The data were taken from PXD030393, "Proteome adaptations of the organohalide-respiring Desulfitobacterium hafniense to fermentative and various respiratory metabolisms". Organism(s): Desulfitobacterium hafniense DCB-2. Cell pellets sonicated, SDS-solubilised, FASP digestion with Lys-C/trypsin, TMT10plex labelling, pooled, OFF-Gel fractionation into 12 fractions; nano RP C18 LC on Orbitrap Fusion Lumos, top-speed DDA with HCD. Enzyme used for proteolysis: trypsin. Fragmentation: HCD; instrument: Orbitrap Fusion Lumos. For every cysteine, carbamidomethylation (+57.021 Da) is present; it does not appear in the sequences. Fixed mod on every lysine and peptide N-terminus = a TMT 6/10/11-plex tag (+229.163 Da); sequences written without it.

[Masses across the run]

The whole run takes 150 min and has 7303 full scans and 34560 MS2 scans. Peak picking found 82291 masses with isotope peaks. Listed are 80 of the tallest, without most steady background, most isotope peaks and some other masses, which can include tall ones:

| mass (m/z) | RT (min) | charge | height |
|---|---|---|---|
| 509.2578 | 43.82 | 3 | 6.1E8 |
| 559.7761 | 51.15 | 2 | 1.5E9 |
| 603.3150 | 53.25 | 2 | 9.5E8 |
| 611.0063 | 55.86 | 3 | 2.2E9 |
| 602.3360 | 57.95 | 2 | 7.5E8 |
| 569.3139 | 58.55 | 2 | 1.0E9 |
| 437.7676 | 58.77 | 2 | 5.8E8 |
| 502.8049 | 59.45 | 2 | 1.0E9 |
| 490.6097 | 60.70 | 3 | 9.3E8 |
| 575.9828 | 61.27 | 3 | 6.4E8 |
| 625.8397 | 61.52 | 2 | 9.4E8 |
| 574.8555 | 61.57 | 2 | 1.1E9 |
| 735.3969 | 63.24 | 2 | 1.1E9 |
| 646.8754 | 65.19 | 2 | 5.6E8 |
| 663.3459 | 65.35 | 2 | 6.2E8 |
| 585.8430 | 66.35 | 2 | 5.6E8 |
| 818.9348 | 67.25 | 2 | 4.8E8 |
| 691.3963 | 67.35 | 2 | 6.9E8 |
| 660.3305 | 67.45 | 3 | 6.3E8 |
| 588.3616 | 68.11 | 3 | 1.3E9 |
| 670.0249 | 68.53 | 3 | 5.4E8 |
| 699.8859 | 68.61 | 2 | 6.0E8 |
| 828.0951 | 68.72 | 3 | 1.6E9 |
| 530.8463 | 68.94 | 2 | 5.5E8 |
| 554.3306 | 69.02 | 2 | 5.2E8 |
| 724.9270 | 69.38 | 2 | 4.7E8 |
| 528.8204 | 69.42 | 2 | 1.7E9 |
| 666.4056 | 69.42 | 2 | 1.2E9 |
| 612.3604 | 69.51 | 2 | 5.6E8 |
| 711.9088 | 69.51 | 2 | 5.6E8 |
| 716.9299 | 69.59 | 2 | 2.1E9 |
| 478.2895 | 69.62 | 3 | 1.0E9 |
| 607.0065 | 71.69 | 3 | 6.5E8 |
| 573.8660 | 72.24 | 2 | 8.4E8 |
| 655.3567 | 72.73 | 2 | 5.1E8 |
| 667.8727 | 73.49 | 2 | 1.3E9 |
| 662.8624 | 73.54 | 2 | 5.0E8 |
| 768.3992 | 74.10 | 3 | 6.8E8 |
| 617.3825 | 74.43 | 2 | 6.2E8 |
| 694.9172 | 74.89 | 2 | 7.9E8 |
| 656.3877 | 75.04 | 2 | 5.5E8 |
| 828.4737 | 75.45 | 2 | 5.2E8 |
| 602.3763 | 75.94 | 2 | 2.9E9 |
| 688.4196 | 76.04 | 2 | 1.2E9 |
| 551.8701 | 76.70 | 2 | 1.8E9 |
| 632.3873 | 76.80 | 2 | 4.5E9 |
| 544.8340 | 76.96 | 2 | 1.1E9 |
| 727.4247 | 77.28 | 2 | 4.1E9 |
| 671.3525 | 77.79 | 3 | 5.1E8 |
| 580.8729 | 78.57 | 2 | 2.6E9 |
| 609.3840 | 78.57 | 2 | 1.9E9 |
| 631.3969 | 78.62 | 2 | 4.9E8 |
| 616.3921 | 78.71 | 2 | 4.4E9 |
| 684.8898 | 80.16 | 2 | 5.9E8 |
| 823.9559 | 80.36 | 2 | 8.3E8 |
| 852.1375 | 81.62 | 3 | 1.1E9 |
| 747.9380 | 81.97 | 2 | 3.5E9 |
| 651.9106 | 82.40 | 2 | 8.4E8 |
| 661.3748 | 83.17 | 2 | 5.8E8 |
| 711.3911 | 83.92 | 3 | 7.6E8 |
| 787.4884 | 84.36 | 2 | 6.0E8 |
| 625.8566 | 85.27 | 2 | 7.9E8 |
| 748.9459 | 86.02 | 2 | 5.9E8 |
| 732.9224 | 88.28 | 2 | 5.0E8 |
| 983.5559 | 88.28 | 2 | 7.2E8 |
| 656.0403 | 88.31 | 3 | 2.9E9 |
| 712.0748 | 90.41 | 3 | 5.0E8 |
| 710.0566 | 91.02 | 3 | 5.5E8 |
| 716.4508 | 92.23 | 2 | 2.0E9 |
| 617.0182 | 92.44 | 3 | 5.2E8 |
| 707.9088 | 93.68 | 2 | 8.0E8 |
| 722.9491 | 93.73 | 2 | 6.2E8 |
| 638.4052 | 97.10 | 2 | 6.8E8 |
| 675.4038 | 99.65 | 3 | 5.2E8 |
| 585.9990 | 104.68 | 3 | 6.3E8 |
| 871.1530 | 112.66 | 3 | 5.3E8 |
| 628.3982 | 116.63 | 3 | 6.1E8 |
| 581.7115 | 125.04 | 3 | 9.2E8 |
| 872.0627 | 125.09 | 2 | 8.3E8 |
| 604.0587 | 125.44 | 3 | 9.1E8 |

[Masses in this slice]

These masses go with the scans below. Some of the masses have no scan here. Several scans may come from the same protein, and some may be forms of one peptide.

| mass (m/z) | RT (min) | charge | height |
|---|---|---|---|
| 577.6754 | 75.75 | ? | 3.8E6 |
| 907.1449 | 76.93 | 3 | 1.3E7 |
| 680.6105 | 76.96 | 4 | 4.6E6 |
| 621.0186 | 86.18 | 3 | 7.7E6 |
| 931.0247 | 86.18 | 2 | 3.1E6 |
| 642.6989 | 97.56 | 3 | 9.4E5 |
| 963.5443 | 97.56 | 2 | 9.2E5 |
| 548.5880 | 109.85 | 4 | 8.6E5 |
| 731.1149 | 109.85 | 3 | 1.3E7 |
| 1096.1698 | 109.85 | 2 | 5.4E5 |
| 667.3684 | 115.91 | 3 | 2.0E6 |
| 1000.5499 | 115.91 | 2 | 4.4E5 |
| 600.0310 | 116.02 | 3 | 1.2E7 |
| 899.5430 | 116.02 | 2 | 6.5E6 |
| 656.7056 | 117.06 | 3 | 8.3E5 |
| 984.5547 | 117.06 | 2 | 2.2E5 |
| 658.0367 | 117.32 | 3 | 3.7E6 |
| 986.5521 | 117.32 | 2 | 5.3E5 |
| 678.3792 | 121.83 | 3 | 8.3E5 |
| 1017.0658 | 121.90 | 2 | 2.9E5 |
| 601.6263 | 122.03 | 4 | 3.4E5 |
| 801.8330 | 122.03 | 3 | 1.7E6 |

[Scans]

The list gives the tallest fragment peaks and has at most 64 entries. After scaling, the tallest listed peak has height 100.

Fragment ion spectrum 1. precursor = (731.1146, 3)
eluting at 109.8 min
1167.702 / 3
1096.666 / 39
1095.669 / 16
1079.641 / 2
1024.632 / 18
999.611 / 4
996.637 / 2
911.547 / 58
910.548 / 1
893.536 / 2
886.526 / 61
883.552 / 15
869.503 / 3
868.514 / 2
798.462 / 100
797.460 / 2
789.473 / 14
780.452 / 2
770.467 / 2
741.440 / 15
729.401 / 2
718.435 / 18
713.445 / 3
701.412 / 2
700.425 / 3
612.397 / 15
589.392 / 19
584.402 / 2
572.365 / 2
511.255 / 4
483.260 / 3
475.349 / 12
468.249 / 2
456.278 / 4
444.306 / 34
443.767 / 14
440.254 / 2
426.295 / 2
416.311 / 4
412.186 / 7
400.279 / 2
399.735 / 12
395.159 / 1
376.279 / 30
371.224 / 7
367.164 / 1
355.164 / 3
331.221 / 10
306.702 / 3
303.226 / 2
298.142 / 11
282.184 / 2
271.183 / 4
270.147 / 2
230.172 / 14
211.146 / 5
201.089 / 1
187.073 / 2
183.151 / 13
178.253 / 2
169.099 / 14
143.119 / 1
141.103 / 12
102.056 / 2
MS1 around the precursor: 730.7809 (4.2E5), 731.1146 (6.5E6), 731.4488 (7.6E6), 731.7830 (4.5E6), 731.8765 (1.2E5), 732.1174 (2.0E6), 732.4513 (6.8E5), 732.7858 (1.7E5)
Top candidate: TLPAEGLLAPLPAENVK (0.99)
Source protein: Peptidoglycan-binding LysM (Dhaf_2273, B8FSU3)
Explained peaks:
ion	m/z
y1	376.279
y2	475.349
y3	589.392
y4	718.435
y5	789.473
y6	886.526
y6^2	443.767
y7	999.611
y8	1096.666
y9	1167.702
b1	331.221
b2	444.306
b4	612.397
b5	741.440
b6	798.462
b7	911.547
b8	1024.632
b9	1095.669
y3-NH3	572.365
y4-H2O	700.425
y4-NH3	701.412
y6-H2O	868.514
y6-NH3	869.503
y8-NH3	1079.641
b2-H2O	426.295
b6-H2O	780.452
b7-H2O	893.536
a1	303.226
a2	416.311
a4	584.402
a5	713.445
a6	770.467
a7	883.552
a8	996.637
internal PA-CO	141.103
internal PA	169.099
internal LP-CO	183.151
internal EG	187.073
internal AE	201.089
internal LP	211.146
internal LPA	282.184
internal PAE	298.142
internal PAEG	355.164
internal PAEN	412.186
internal PAEGL	468.249
internal PAENV	511.255
imm E	102.056
cleaved tag	230.172

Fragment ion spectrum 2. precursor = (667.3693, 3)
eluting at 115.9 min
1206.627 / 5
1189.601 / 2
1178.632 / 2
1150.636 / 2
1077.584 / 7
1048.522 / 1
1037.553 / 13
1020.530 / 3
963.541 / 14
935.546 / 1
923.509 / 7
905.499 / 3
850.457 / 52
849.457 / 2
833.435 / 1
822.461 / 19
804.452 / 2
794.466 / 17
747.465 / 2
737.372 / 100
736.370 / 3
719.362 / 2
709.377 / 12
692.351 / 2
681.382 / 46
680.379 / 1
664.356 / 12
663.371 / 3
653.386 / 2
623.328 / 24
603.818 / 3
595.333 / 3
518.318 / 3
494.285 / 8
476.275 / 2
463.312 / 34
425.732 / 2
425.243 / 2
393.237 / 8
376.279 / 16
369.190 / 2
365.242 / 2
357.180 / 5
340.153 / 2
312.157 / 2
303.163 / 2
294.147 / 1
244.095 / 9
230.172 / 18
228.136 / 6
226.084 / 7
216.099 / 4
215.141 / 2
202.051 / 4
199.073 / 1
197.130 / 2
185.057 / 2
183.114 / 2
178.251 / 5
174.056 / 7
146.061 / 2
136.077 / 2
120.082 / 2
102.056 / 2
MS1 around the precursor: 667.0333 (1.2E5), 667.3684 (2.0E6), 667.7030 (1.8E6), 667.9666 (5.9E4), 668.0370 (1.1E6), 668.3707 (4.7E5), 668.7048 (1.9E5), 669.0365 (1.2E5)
Top candidate: YTENILNEIW[Dioxidation]SK (0.90)
Source protein: 2-dehydropantoate 2-reductase (Dhaf_0294, B8G0U3)
Explained peaks:
ion	m/z
y1	376.279
y2	463.312
y3	681.382
y4	794.466
y5	923.509
y6	1037.553
y7	1150.636
b1	393.237
b2	494.285
b3	623.328
b4	737.372
b5	850.457
b6	963.541
b7	1077.584
b8	1206.627
y3-H2O	663.371
y3-NH3	664.356
y5-H2O	905.499
y6-NH3	1020.530
y9-H2O^2	680.379
b2-H2O	476.275
b4-H2O	719.362
b5-NH3	833.435
b8-NH3	1189.601
a1	365.242
a3	595.333
a4	709.377
a5	822.461
a6	935.546
a8	1178.632
internal EN-CO	216.099
internal EN-H2O	226.084
internal NI	228.136
internal EN	244.095
internal ENI	357.180
imm E	102.056
imm Y	136.077
cleaved tag	230.172

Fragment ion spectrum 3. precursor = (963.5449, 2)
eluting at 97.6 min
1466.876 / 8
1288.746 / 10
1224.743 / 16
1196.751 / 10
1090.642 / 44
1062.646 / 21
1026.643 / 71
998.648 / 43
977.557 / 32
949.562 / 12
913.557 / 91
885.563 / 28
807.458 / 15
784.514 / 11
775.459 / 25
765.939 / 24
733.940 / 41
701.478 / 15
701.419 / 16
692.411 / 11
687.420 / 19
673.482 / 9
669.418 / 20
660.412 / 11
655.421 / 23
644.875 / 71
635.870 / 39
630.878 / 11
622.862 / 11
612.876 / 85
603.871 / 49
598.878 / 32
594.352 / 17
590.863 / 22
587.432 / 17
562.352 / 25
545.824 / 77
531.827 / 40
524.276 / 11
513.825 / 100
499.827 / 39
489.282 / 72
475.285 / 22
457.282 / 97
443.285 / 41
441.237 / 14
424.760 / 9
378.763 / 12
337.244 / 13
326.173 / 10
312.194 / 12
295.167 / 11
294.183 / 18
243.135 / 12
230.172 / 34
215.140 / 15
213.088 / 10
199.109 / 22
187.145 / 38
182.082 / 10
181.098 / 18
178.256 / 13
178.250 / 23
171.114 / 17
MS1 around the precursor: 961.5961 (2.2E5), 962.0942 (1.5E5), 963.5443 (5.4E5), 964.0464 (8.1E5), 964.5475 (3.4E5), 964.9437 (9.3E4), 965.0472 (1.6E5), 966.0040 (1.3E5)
Top candidate: KNM[Oxidation]ELPTIETLY (0.99)
Source protein: 2-dehydropantoate 2-reductase (Dhaf_0294, B8G0U3)
Explained peaks:
ion	m/z
y1	182.082
y2	295.167
b1	587.432
b2	701.478
b4	977.557
b5	1090.642
b6^2	594.352
b7	1288.746
b7^2	644.875
b8^2	701.419
b9^2	765.939
b3-CH4SO	784.514
b4-CH4SO	913.557
b5-CH4SO	1026.643
b7-CH4SO	1224.743
b7-H2O^2	635.870
b8-H2O^2	692.411
b9-CH4SO	1466.876
b10-H2O^2	807.458
a2	673.482
a4	949.562
a5	1062.646
cleaved tag	230.172

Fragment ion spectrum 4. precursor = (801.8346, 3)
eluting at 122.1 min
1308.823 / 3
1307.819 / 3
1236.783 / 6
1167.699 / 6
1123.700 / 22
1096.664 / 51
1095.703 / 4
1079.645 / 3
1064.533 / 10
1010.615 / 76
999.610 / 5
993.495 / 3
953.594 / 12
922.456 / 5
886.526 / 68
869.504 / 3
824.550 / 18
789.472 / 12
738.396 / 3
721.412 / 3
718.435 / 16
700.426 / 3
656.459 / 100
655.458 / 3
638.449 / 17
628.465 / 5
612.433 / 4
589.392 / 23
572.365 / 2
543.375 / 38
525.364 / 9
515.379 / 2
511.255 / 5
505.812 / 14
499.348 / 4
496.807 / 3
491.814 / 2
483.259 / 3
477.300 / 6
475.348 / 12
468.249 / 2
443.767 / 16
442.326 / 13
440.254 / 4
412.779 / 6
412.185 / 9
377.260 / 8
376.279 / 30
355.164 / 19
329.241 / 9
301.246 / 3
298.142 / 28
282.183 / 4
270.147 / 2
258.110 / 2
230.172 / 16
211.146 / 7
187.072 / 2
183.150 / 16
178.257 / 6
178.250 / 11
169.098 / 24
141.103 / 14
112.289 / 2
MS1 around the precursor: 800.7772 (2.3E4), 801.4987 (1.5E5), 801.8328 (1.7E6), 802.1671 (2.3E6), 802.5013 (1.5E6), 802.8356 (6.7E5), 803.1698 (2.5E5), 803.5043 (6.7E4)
Compared with scan 1, this peptide measures about 212.16 Da heavier. Shared peaks include that scan's y3, y4, y5, y6, y6^2, y7, y8 and y9. Moved by the same mass: that scan's b1 to 543.375 (b3 here), b2 to 656.459 (b4 here), b4 to 824.550 (b6 here), b5 to 953.594 (b7 here), b6 to 1010.615 (b8 here).
Top candidate: VLTLPAEGLLAPLPAENVK (0.99)
Source protein: Peptidoglycan-binding LysM (Dhaf_2273, B8FSU3)
Explained peaks:
ion	m/z
y1	376.279
y2	475.348
y3	589.392
y4	718.435
y5	789.472
y6	886.526
y6^2	443.767
y7	999.610
y8	1096.664
y9	1167.699
b1	329.241
b2	442.326
b3	543.375
b4	656.459
b6	824.550
b7	953.594
b8	1010.615
b9	1123.700
b10	1236.783
b11	1307.819
y3-NH3	572.365
y4-H2O	700.426
y6-NH3	869.504
y8-NH3	1079.645
b3-H2O	525.364
b4-H2O	638.449
a1	301.246
a3	515.379
a4	628.465
a9	1095.703
internal PA-CO	141.103
internal PA	169.098
internal LP-CO	183.150
internal EG	187.072
internal LP	211.146
internal AEG	258.110
internal LPA	282.183
internal PAE	298.142
internal PAEG	355.164
internal PAEN	412.185
internal PAEGL	468.249
internal PAENV	511.255
cleaved tag	230.172
b11 M+1	1308.823

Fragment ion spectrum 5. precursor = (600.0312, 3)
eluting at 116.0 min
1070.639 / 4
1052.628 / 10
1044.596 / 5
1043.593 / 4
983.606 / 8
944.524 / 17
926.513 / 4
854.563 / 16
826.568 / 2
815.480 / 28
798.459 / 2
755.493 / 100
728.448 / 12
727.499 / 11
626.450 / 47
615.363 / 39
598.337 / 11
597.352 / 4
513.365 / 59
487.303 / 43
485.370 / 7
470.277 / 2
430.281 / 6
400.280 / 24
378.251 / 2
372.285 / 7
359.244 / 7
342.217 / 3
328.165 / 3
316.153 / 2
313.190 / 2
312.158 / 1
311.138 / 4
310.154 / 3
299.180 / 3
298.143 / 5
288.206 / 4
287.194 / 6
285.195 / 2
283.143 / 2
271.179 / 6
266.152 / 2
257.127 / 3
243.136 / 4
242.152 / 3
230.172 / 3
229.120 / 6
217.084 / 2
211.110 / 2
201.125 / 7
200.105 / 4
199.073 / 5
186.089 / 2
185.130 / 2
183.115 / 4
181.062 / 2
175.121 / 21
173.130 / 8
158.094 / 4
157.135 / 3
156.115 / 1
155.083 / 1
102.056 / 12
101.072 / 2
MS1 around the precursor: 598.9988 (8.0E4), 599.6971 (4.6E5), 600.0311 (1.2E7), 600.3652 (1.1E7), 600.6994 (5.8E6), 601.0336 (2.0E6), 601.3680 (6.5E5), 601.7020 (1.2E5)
Top candidate: GLLLEVESLQGAAIR (0.99)
Source protein: 2-dehydropantoate 2-reductase (Dhaf_0294, B8G0U3)
Explained peaks:
ion	m/z
y1	175.121
y2	288.206
y3	359.244
y4	430.281
y5	487.303
y6	615.363
y7	728.448
y8	815.480
y9	944.524
y10	1043.593
b1	287.194
b2	400.280
b3	513.365
b4	626.450
b5	755.493
b6	854.563
b7	983.606
b8	1070.639
y1-NH3	158.094
y2-NH3	271.179
y3-NH3	342.217
y5-NH3	470.277
y6-NH3	598.337
y8-NH3	798.459
y9-H2O	926.513
b8-H2O	1052.628
a2	372.285
a3	485.370
a5	727.499
a6	826.568
internal AI-CO	157.135
internal SL-CO	173.130
internal SL-H2O	183.115
internal AI	185.130
internal QG	186.089
internal ES-H2O	199.073
internal GAA	200.105
internal SL	201.125
internal EV-H2O	211.110
internal ES	217.084
internal EV	229.120
internal LQ	242.152
internal LE	243.136
internal QGA	257.127
internal VES-H2O	298.143
internal GAAI	313.190
internal VES	316.153
internal QGAA	328.165
imm Q	101.072
imm E	102.056
cleaved tag	230.172
y10 M+1	1044.596

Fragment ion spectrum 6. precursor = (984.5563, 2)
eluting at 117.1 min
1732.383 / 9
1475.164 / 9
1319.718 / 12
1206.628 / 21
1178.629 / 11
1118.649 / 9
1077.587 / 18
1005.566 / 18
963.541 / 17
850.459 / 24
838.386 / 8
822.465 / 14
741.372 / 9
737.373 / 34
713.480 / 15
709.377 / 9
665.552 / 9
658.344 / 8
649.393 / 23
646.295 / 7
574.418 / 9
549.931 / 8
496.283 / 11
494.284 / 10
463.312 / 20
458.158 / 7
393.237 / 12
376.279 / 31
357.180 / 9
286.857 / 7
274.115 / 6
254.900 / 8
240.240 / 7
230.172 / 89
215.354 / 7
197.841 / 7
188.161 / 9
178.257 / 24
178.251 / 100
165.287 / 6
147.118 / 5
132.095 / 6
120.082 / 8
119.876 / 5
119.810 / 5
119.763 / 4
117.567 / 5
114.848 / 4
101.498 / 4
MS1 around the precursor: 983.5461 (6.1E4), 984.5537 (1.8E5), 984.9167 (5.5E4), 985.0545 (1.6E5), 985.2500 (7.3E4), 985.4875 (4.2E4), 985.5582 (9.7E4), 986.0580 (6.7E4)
Against scan 2, this peptide measures about 31.99 Da lighter. Recurring here: that scan's b2, b4, b5, b6, b7, b8, y1 and y2. Shifted by that mass: scan 2's y3 to 649.393, y6 to 1005.566, y7 to 1118.649.
Top candidate: YTENILNEIWSK (0.99)
Source protein: 2-dehydropantoate 2-reductase (Dhaf_0294, B8G0U3)
Explained peaks:
ion	m/z
y1	376.279
y2	463.312
y3	649.393
y6	1005.566
y7	1118.649
b1	393.237
b2	494.284
b4	737.373
b5	850.459
b6	963.541
b7	1077.587
b8	1206.628
b9	1319.718
a4	709.377
a5	822.465
a8	1178.629
internal ENI	357.180
cleaved tag	230.172

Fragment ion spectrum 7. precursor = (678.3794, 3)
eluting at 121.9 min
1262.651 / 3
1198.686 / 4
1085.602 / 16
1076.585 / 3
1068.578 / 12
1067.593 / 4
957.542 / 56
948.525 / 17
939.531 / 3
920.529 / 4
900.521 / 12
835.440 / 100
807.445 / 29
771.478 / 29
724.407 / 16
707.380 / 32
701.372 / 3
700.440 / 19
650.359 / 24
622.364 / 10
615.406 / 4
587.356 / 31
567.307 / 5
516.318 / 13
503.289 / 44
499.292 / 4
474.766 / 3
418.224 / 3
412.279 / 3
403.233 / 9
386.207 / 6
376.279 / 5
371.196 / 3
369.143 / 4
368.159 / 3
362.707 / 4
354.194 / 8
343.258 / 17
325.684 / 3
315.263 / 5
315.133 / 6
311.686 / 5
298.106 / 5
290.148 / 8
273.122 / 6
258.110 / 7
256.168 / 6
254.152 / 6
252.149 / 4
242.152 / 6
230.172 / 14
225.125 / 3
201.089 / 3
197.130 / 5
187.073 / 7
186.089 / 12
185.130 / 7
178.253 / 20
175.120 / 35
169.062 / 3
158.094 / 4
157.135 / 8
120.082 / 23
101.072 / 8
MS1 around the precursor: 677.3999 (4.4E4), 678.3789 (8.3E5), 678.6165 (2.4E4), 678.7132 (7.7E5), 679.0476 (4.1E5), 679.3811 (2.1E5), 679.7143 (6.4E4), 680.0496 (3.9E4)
Top candidate: ICFGQLQGEAIALLDR (0.99)
Source protein: 5-carboxymethyl-2-hydroxymuconate Delta-isomerase (Dhaf_3056, B8G018)
Explained peaks:
ion	m/z
y1	175.120
y2	290.148
y3	403.233
y4	516.318
y5	587.356
y6	700.440
y7	771.478
y8	900.521
y9	957.542
y10	1085.602
y11	1198.686
b1	343.258
b2	503.289
b3	650.359
b4	707.380
b5	835.440
b6	948.525
b7	1076.585
b9	1262.651
y1-NH3	158.094
y2-NH3	273.122
y3-NH3	386.207
y4-NH3	499.292
y9-H2O	939.531
y10-H2O	1067.593
y10-NH3	1068.578
a1	315.263
a3	622.364
a5	807.445
a6	920.529
internal AI-CO	157.135
internal GE-H2O	169.062
internal AI	185.130
internal GQ	186.089
internal GE	187.073
internal EA	201.089
internal QL	242.152
internal AIA	256.168
internal GEA	258.110
internal QGE	315.133
internal GEAI	371.196
imm Q	101.072
imm F	120.082
cleaved tag	230.172

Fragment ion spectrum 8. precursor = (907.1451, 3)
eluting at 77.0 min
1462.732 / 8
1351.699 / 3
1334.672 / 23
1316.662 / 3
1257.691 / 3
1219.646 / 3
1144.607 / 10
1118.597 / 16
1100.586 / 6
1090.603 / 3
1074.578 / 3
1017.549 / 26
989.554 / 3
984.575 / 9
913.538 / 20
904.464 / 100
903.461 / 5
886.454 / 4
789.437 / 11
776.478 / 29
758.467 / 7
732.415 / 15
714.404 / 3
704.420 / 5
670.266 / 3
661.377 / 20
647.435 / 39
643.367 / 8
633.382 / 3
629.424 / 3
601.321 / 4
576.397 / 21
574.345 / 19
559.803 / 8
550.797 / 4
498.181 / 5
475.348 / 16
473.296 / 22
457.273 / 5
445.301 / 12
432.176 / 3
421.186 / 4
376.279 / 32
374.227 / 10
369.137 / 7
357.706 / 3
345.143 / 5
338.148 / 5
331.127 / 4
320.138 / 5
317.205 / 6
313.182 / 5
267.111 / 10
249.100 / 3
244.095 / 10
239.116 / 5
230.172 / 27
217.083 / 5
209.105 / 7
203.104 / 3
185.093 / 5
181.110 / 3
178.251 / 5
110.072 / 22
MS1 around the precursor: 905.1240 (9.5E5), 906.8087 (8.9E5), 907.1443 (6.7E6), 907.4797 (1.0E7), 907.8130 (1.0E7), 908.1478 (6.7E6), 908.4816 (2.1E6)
Top candidate: SGVTSAGDLTTDQICAHEATVK (0.99)
Source protein: 2-dehydropantoate 2-reductase (Dhaf_0294, B8G0U3)
Explained peaks:
ion	m/z
y1	376.279
y2	475.348
y3	576.397
y4	647.435
y5	776.478
y6	913.538
y6^2	457.273
y7	984.575
y8	1144.607
y9	1257.691
b1	317.205
b2	374.227
b3	473.296
b4	574.345
b5	661.377
b6	732.415
b7	789.437
b8	904.464
b9	1017.549
b10	1118.597
b11	1219.646
b12	1334.672
b13	1462.732
y4-H2O	629.424
y5-H2O	758.467
b5-H2O	643.367
b6-H2O	714.404
b8-H2O	886.454
b10-H2O	1100.586
b12-H2O	1316.662
a3	445.301
a5	633.382
a6	704.420
a9	989.554
a10	1090.603
internal AH-CO	181.110
internal TT-H2O	185.093
internal TT	203.104
internal AH	209.105
internal TD	217.083
internal HE-CO	239.116
internal DQ	244.095
internal HE-H2O	249.100
internal HE	267.111
internal AHE-H2O	320.138
internal SAGD	331.127
internal AHE	338.148
internal TDQ	345.143
internal CAH	369.137
internal CAHE	498.181
imm H	110.072
cleaved tag	230.172

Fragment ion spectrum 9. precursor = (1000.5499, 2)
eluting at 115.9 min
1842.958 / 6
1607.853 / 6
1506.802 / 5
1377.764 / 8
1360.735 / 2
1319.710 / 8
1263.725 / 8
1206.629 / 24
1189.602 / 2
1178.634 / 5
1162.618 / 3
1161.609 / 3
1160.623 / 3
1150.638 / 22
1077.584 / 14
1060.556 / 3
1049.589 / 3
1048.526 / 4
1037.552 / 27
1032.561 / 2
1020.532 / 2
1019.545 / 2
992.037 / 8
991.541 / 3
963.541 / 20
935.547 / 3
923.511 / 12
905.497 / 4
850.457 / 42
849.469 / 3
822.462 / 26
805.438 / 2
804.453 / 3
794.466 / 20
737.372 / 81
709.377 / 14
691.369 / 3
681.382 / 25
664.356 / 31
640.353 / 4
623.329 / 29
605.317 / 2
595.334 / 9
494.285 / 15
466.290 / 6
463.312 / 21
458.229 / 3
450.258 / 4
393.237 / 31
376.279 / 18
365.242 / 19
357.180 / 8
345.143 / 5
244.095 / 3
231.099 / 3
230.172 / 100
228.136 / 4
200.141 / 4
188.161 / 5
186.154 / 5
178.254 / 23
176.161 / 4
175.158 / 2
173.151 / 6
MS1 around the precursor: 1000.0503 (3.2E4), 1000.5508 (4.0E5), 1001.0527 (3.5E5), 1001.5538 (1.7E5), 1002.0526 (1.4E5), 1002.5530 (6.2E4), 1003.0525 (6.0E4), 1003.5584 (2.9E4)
The same neutral mass as scan 2, in a different charge state and at about the same time. Recurring here: scan 2's b8, y1, y2, y3, y4, y5, y6 and y7.
Top candidate: YTENILNEIW[Dioxidation]SK (0.90)
Source protein: 2-dehydropantoate 2-reductase (Dhaf_0294, B8G0U3)
Explained peaks:
ion	m/z
y1	376.279
y2	463.312
y3	681.382
y4	794.466
y5	923.511
y6	1037.552
y7	1150.638
y8	1263.725
y9	1377.764
y10	1506.802
y11	1607.853
b1	393.237
b2	494.285
b3	623.329
b4	737.372
b5	850.457
b6	963.541
b7	1077.584
b8	1206.629
b9	1319.710
y3-NH3	664.356
y5-H2O	905.497
y6-H2O	1019.545
y6-NH3	1020.532
y9-NH3	1360.735
b3-H2O	605.317
b7-NH3	1060.556
b8-NH3	1189.602
a1	365.242
a2	466.290
a3	595.334
a4	709.377
a5	822.462
a6	935.547
a7	1049.589
a8	1178.634
p-H2O^2	991.541
p-NH3^2	992.037
internal NI-CO	200.141
internal NI	228.136
internal TE	231.099
internal EN	244.095
internal TEN	345.143
internal ENI	357.180
internal TENI	458.229
cleaved tag	230.172

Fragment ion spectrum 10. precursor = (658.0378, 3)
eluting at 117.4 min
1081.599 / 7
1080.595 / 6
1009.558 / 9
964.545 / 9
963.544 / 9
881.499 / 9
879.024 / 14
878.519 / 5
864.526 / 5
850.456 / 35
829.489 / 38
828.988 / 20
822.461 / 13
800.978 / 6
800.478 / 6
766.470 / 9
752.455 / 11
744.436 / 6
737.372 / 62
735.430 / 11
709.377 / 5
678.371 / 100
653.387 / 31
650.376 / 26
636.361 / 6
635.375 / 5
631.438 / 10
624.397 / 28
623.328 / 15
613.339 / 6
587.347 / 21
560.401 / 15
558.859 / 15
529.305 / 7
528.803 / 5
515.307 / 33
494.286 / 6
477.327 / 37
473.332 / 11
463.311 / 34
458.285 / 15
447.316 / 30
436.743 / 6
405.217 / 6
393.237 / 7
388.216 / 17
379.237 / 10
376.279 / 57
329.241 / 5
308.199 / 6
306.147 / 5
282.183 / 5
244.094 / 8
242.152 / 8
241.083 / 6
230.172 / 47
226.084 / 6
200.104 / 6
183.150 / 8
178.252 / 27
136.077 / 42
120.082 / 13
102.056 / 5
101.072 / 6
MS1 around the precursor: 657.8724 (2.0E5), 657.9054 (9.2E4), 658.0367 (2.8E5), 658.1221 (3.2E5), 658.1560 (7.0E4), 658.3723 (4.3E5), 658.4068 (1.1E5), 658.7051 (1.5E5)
Relative to scan 6, the neutral mass is about 3.99 Da heavier. Shared peaks include scan 6's b1, b2, b4, b5, b6, y1 and y2. Shifted by that mass: that scan's y3 to 653.387, y6 to 1009.558.
Top candidate: YTENILNEIW[Trp->Kynurenin]SK (0.90)
Source protein: 2-dehydropantoate 2-reductase (Dhaf_0294, B8G0U3)
Explained peaks:
ion	m/z
y1	376.279
y2	463.311
y3	653.387
y4	766.470
y6	1009.558
b1	393.237
b2	494.286
b3	623.328
b4	737.372
b5	850.456
b6	963.544
y3-H2O	635.375
y3-NH3	636.361
a4	709.377
a5	822.461
imm E	102.056
imm Y	136.077
cleaved tag	230.172
b6 M+1	964.545

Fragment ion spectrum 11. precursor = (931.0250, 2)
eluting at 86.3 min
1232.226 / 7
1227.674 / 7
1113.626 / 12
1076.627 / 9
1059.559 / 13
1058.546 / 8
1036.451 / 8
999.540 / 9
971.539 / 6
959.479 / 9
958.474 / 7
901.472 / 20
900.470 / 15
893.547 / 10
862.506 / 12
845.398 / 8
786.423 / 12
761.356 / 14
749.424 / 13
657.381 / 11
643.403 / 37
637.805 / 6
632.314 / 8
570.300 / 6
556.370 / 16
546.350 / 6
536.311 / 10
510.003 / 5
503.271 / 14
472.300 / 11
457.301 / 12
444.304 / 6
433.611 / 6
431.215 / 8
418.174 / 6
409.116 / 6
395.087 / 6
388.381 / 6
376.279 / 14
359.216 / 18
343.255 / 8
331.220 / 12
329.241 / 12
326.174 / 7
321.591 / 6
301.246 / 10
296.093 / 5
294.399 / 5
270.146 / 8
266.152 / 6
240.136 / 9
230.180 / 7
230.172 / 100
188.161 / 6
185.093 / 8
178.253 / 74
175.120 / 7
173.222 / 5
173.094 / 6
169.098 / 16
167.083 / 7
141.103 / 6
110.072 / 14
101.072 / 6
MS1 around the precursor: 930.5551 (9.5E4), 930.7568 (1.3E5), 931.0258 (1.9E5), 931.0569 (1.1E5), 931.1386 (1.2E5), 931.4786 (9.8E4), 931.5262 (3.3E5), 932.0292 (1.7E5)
Top candidate: ELGQENVLGGVCK (0.99)
Source protein: 2-dehydropantoate 2-reductase (Dhaf_0294, B8G0U3)
Explained peaks:
ion	m/z
y1	376.279
y2	536.311
y5	749.424
y6	862.506
b1	359.216
b2	472.300
b4	657.381
b5	786.423
b6	900.470
b7	999.540
a1	331.220
a2	444.304
a7	971.539
imm Q	101.072
cleaved tag	230.172

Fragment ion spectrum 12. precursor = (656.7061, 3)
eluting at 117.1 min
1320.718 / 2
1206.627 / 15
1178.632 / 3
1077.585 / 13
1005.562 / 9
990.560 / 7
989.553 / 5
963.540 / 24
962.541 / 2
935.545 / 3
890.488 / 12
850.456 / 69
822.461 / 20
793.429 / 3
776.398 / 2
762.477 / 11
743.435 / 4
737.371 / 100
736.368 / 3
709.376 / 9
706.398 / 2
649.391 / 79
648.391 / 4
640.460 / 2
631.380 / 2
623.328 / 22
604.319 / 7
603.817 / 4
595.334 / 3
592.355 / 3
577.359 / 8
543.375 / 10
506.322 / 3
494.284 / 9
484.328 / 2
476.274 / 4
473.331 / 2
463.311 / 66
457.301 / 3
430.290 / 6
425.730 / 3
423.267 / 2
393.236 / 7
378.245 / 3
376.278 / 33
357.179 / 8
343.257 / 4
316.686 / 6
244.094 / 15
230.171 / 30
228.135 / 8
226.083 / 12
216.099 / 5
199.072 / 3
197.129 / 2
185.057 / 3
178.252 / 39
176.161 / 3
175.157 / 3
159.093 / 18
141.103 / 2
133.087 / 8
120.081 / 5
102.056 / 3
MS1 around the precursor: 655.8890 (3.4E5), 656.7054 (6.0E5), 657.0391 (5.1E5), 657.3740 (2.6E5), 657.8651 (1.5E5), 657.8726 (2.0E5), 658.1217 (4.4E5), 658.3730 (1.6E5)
Same neutral mass as scan 6, at another charge and at about the same time. Recurring here: scan 6's b5, b6, b7, b8, y1, y2, y3 and y6.
Top candidate: YTENILNEIWSK (0.99)
Source protein: 2-dehydropantoate 2-reductase (Dhaf_0294, B8G0U3)
Explained peaks:
ion	m/z
y1	376.278
y2	463.311
y3	649.391
y4	762.477
y6	1005.562
b1	393.236
b2	494.284
b3	623.328
b4	737.371
b5	850.456
b6	963.540
b7	1077.585
b8	1206.627
y3-H2O	631.380
y3-NH3^2	316.686
b2-H2O	476.274
a3	595.334
a4	709.376
a5	822.461
a6	935.545
a8	1178.632
internal EN-CO	216.099
internal EN-H2O	226.083
internal NI	228.135
internal EN	244.094
internal ENI	357.179
imm E	102.056
imm W	159.093
cleaved tag	230.171

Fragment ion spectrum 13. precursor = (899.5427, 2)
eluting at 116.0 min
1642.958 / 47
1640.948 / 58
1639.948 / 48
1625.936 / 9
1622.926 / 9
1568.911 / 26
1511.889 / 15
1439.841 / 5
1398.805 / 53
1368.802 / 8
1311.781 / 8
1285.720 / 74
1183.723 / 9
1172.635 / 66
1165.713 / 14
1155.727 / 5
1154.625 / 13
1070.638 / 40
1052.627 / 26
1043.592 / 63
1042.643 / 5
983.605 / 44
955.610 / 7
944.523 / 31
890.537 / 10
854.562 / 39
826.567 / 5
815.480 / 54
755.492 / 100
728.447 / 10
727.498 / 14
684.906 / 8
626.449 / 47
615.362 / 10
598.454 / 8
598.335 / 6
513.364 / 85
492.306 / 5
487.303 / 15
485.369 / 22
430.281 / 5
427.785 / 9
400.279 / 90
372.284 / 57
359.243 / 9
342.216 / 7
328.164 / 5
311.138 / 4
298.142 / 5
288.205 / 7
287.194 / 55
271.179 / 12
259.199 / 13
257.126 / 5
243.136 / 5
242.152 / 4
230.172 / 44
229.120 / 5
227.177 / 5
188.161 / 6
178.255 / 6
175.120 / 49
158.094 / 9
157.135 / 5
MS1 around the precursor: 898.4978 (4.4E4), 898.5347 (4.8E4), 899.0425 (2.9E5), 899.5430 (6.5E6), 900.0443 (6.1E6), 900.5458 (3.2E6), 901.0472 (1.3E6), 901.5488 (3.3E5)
Same neutral mass as scan 5, in a different charge state and at about the same time. The peaks in common include scan 5's y3, y4, y5, y6, y7, y8, y9 and y10.
Top candidate: GLLLEVESLQGAAIR (0.99)
Source protein: 2-dehydropantoate 2-reductase (Dhaf_0294, B8G0U3)
Explained peaks:
ion	m/z
y1	175.120
y2	288.205
y3	359.243
y4	430.281
y5	487.303
y6	615.362
y7	728.447
y8	815.480
y9	944.523
y10	1043.592
y11	1172.635
y12	1285.720
y13	1398.805
y14	1511.889
b1	287.194
b2	400.279
b3	513.364
b4	626.449
b5	755.492
b6	854.562
b7	983.605
b8	1070.638
b9	1183.723
b10	1311.781
b11	1368.802
b12	1439.841
y1-NH3	158.094
y2-NH3	271.179
y3-NH3	342.216
y6-NH3	598.335
y11-H2O	1154.625
b8-H2O	1052.627
b9-H2O	1165.713
a1	259.199
a2	372.284
a3	485.369
a4	598.454
a5	727.498
a6	826.567
a7	955.610
a8	1042.643
a9	1155.727
p-H2O^2	890.537
internal LL	227.177
internal EV	229.120
internal LQ	242.152
internal LE	243.136
internal QGA	257.126
internal QGAA	328.164
cleaved tag	230.172

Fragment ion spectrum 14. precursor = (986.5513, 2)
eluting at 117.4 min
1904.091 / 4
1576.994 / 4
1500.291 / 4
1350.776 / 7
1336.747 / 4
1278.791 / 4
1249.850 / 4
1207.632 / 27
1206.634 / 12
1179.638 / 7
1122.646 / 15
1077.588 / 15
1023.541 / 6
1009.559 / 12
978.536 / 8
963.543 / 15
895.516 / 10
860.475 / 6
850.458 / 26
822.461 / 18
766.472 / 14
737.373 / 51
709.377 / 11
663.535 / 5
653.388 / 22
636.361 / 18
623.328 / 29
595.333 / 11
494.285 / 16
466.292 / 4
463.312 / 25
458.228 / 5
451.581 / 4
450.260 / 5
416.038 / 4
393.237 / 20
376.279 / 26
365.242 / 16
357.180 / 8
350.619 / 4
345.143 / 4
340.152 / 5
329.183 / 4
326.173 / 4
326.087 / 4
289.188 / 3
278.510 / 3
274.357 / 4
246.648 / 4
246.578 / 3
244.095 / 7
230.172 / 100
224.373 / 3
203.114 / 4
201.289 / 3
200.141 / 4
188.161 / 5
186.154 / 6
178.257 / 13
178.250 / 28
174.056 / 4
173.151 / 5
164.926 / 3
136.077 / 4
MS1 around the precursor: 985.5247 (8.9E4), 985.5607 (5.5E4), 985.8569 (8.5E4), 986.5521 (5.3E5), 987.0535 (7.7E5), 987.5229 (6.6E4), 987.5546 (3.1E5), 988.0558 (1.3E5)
Same neutral mass as scan 10, at another charge and at about the same time. The peaks in common include that scan's b4, b5, b6, y1, y2, y3, y4 and y6.
Top candidate: YTENILNEIW[Trp->Kynurenin]SK (0.90)
Source protein: 2-dehydropantoate 2-reductase (Dhaf_0294, B8G0U3)
Explained peaks:
ion	m/z
y1	376.279
y2	463.312
y3	653.388
y4	766.472
y5	895.516
y6	1009.559
y7	1122.646
b1	393.237
b2	494.285
b3	623.328
b4	737.373
b5	850.458
b6	963.543
b7	1077.588
b8	1206.634
y3-NH3	636.361
a1	365.242
a2	466.292
a3	595.333
a4	709.377
a5	822.461
internal EN	244.095
internal TEN	345.143
internal ENI	357.180
internal TENI	458.228
imm Y	136.077
cleaved tag	230.172

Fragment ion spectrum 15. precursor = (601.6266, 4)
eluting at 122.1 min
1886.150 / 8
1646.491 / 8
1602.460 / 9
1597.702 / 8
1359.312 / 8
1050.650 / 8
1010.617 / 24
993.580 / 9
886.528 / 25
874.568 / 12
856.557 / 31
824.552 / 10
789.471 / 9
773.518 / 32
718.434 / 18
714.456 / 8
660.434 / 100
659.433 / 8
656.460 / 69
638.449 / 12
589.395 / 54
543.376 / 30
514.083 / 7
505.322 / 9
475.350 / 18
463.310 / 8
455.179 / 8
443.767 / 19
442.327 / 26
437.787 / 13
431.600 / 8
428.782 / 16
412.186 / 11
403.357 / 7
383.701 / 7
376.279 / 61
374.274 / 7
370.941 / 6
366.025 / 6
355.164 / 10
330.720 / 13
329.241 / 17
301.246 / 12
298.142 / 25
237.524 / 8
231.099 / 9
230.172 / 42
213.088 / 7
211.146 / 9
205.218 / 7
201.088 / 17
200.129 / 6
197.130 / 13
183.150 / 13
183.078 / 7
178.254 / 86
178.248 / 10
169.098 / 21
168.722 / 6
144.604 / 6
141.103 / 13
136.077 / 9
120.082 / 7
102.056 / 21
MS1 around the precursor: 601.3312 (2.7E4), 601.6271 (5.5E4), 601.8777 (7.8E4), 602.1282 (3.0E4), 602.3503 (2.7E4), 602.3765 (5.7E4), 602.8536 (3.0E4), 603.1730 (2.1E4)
Same neutral mass as scan 4, in a different charge state and at about the same time. Shared peaks include scan 4's b8, y1, y2, y3, y4, y5, y6 and y6^2.
Top candidate: VLTLPAEGLLAPLPAENVK (0.99)
Source protein: Peptidoglycan-binding LysM (Dhaf_2273, B8FSU3)
Explained peaks:
ion	m/z
y1	376.279
y2	475.350
y3	589.395
y4	718.434
y5	789.471
y6	886.528
y6^2	443.767
b1	329.241
b2	442.327
b3	543.376
b4	656.460
b6	824.552
b8	1010.617
b4-H2O	638.449
a1	301.246
internal PAE	298.142
internal PAEG	355.164
internal PAEN	412.186
imm E	102.056
cleaved tag	230.172

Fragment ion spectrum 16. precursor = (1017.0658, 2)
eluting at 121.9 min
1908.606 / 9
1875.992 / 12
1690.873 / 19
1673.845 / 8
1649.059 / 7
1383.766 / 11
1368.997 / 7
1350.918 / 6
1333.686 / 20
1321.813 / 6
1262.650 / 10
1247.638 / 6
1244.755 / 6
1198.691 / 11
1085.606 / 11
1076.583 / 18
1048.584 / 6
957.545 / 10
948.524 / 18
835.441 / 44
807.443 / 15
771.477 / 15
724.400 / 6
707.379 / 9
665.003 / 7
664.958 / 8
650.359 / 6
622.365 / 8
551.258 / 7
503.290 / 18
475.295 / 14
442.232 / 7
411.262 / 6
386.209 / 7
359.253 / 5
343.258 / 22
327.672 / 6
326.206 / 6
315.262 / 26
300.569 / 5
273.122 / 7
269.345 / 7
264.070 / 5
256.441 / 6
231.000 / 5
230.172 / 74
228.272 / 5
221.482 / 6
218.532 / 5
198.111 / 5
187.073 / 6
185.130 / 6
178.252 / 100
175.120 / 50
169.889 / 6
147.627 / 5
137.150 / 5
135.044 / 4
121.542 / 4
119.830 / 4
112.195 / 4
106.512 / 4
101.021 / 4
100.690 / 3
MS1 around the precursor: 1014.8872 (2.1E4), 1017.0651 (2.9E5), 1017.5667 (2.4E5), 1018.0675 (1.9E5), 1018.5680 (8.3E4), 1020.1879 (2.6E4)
Same neutral mass as scan 7, at another charge and at about the same time. Recurring here: scan 7's b6, b7, b9, y1, y7, y9, y10 and y11.
Top candidate: ICFGQLQGEAIALLDR (0.99)
Source protein: 5-carboxymethyl-2-hydroxymuconate Delta-isomerase (Dhaf_3056, B8G018)
Explained peaks:
ion	m/z
y1	175.120
y7	771.477
y9	957.545
y10	1085.606
y11	1198.691
y13	1383.766
y15	1690.873
b1	343.258
b2	503.290
b3	650.359
b4	707.379
b5	835.441
b6	948.524
b7	1076.583
b9	1262.650
b10	1333.686
y2-NH3	273.122
y3-NH3	386.209
y15-NH3	1673.845
a1	315.262
a2	475.295
a3	622.365
a5	807.443
a7	1048.584
internal AI	185.130
internal GE	187.073
cleaved tag	230.172

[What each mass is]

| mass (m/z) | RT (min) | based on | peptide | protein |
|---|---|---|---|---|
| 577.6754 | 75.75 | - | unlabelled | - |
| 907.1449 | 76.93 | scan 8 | SGVTSAGDLTTDQICAHEATVK | 2-dehydropantoate 2-reductase (B8G0U3) |
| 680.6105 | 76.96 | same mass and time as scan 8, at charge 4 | SGVTSAGDLTTDQICAHEATVK | 2-dehydropantoate 2-reductase (B8G0U3) |
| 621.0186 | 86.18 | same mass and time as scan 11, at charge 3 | ELGQENVLGGVCK | 2-dehydropantoate 2-reductase (B8G0U3) |
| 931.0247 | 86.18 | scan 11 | ELGQENVLGGVCK | 2-dehydropantoate 2-reductase (B8G0U3) |
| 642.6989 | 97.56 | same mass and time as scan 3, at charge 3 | KNM[Oxidation]ELPTIETLY | 2-dehydropantoate 2-reductase (B8G0U3) |
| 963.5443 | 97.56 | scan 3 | KNM[Oxidation]ELPTIETLY | 2-dehydropantoate 2-reductase (B8G0U3) |
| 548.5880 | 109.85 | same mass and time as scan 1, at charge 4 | TLPAEGLLAPLPAENVK | Peptidoglycan-binding LysM (B8FSU3) |
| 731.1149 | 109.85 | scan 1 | TLPAEGLLAPLPAENVK | Peptidoglycan-binding LysM (B8FSU3) |
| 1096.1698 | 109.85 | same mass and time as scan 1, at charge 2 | TLPAEGLLAPLPAENVK | Peptidoglycan-binding LysM (B8FSU3) |
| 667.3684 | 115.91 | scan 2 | YTENILNEIW[Dioxidation]SK | 2-dehydropantoate 2-reductase (B8G0U3) |
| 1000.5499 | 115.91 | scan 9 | YTENILNEIW[Dioxidation]SK | 2-dehydropantoate 2-reductase (B8G0U3) |
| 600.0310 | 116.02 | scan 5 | GLLLEVESLQGAAIR | 2-dehydropantoate 2-reductase (B8G0U3) |
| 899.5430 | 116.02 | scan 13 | GLLLEVESLQGAAIR | 2-dehydropantoate 2-reductase (B8G0U3) |
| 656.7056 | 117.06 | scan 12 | YTENILNEIWSK | 2-dehydropantoate 2-reductase (B8G0U3) |
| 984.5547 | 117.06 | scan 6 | YTENILNEIWSK | 2-dehydropantoate 2-reductase (B8G0U3) |
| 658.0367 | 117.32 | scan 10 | YTENILNEIW[Trp->Kynurenin]SK | 2-dehydropantoate 2-reductase (B8G0U3) |
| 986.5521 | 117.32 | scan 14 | YTENILNEIW[Trp->Kynurenin]SK | 2-dehydropantoate 2-reductase (B8G0U3) |
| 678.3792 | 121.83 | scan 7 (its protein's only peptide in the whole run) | ICFGQLQGEAIALLDR | 5-carboxymethyl-2-hydroxymuconate Delta-isomerase (B8G018) (rests on one peptide) |
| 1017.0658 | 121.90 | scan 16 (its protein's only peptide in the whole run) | ICFGQLQGEAIALLDR | 5-carboxymethyl-2-hydroxymuconate Delta-isomerase (B8G018) (rests on one peptide) |
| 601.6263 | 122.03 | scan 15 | VLTLPAEGLLAPLPAENVK | Peptidoglycan-binding LysM (B8FSU3) |
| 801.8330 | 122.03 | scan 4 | VLTLPAEGLLAPLPAENVK | Peptidoglycan-binding LysM (B8FSU3) |

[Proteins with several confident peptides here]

- Scans 1, 4 and 15: 2 peptides of Peptidoglycan-binding LysM (Dhaf_2273, B8FSU3). These scans cover residues 476-494 of its 546 residues.
- Scans 2, 3, 5, 6, 8, 9, 10, 11, 12, 13 and 14: 5 peptides of 2-dehydropantoate 2-reductase (Dhaf_0294, B8G0U3). These scans cover residues 114-126, 175-186, 194-215, 265-279 and 284-295 of its 307 residues.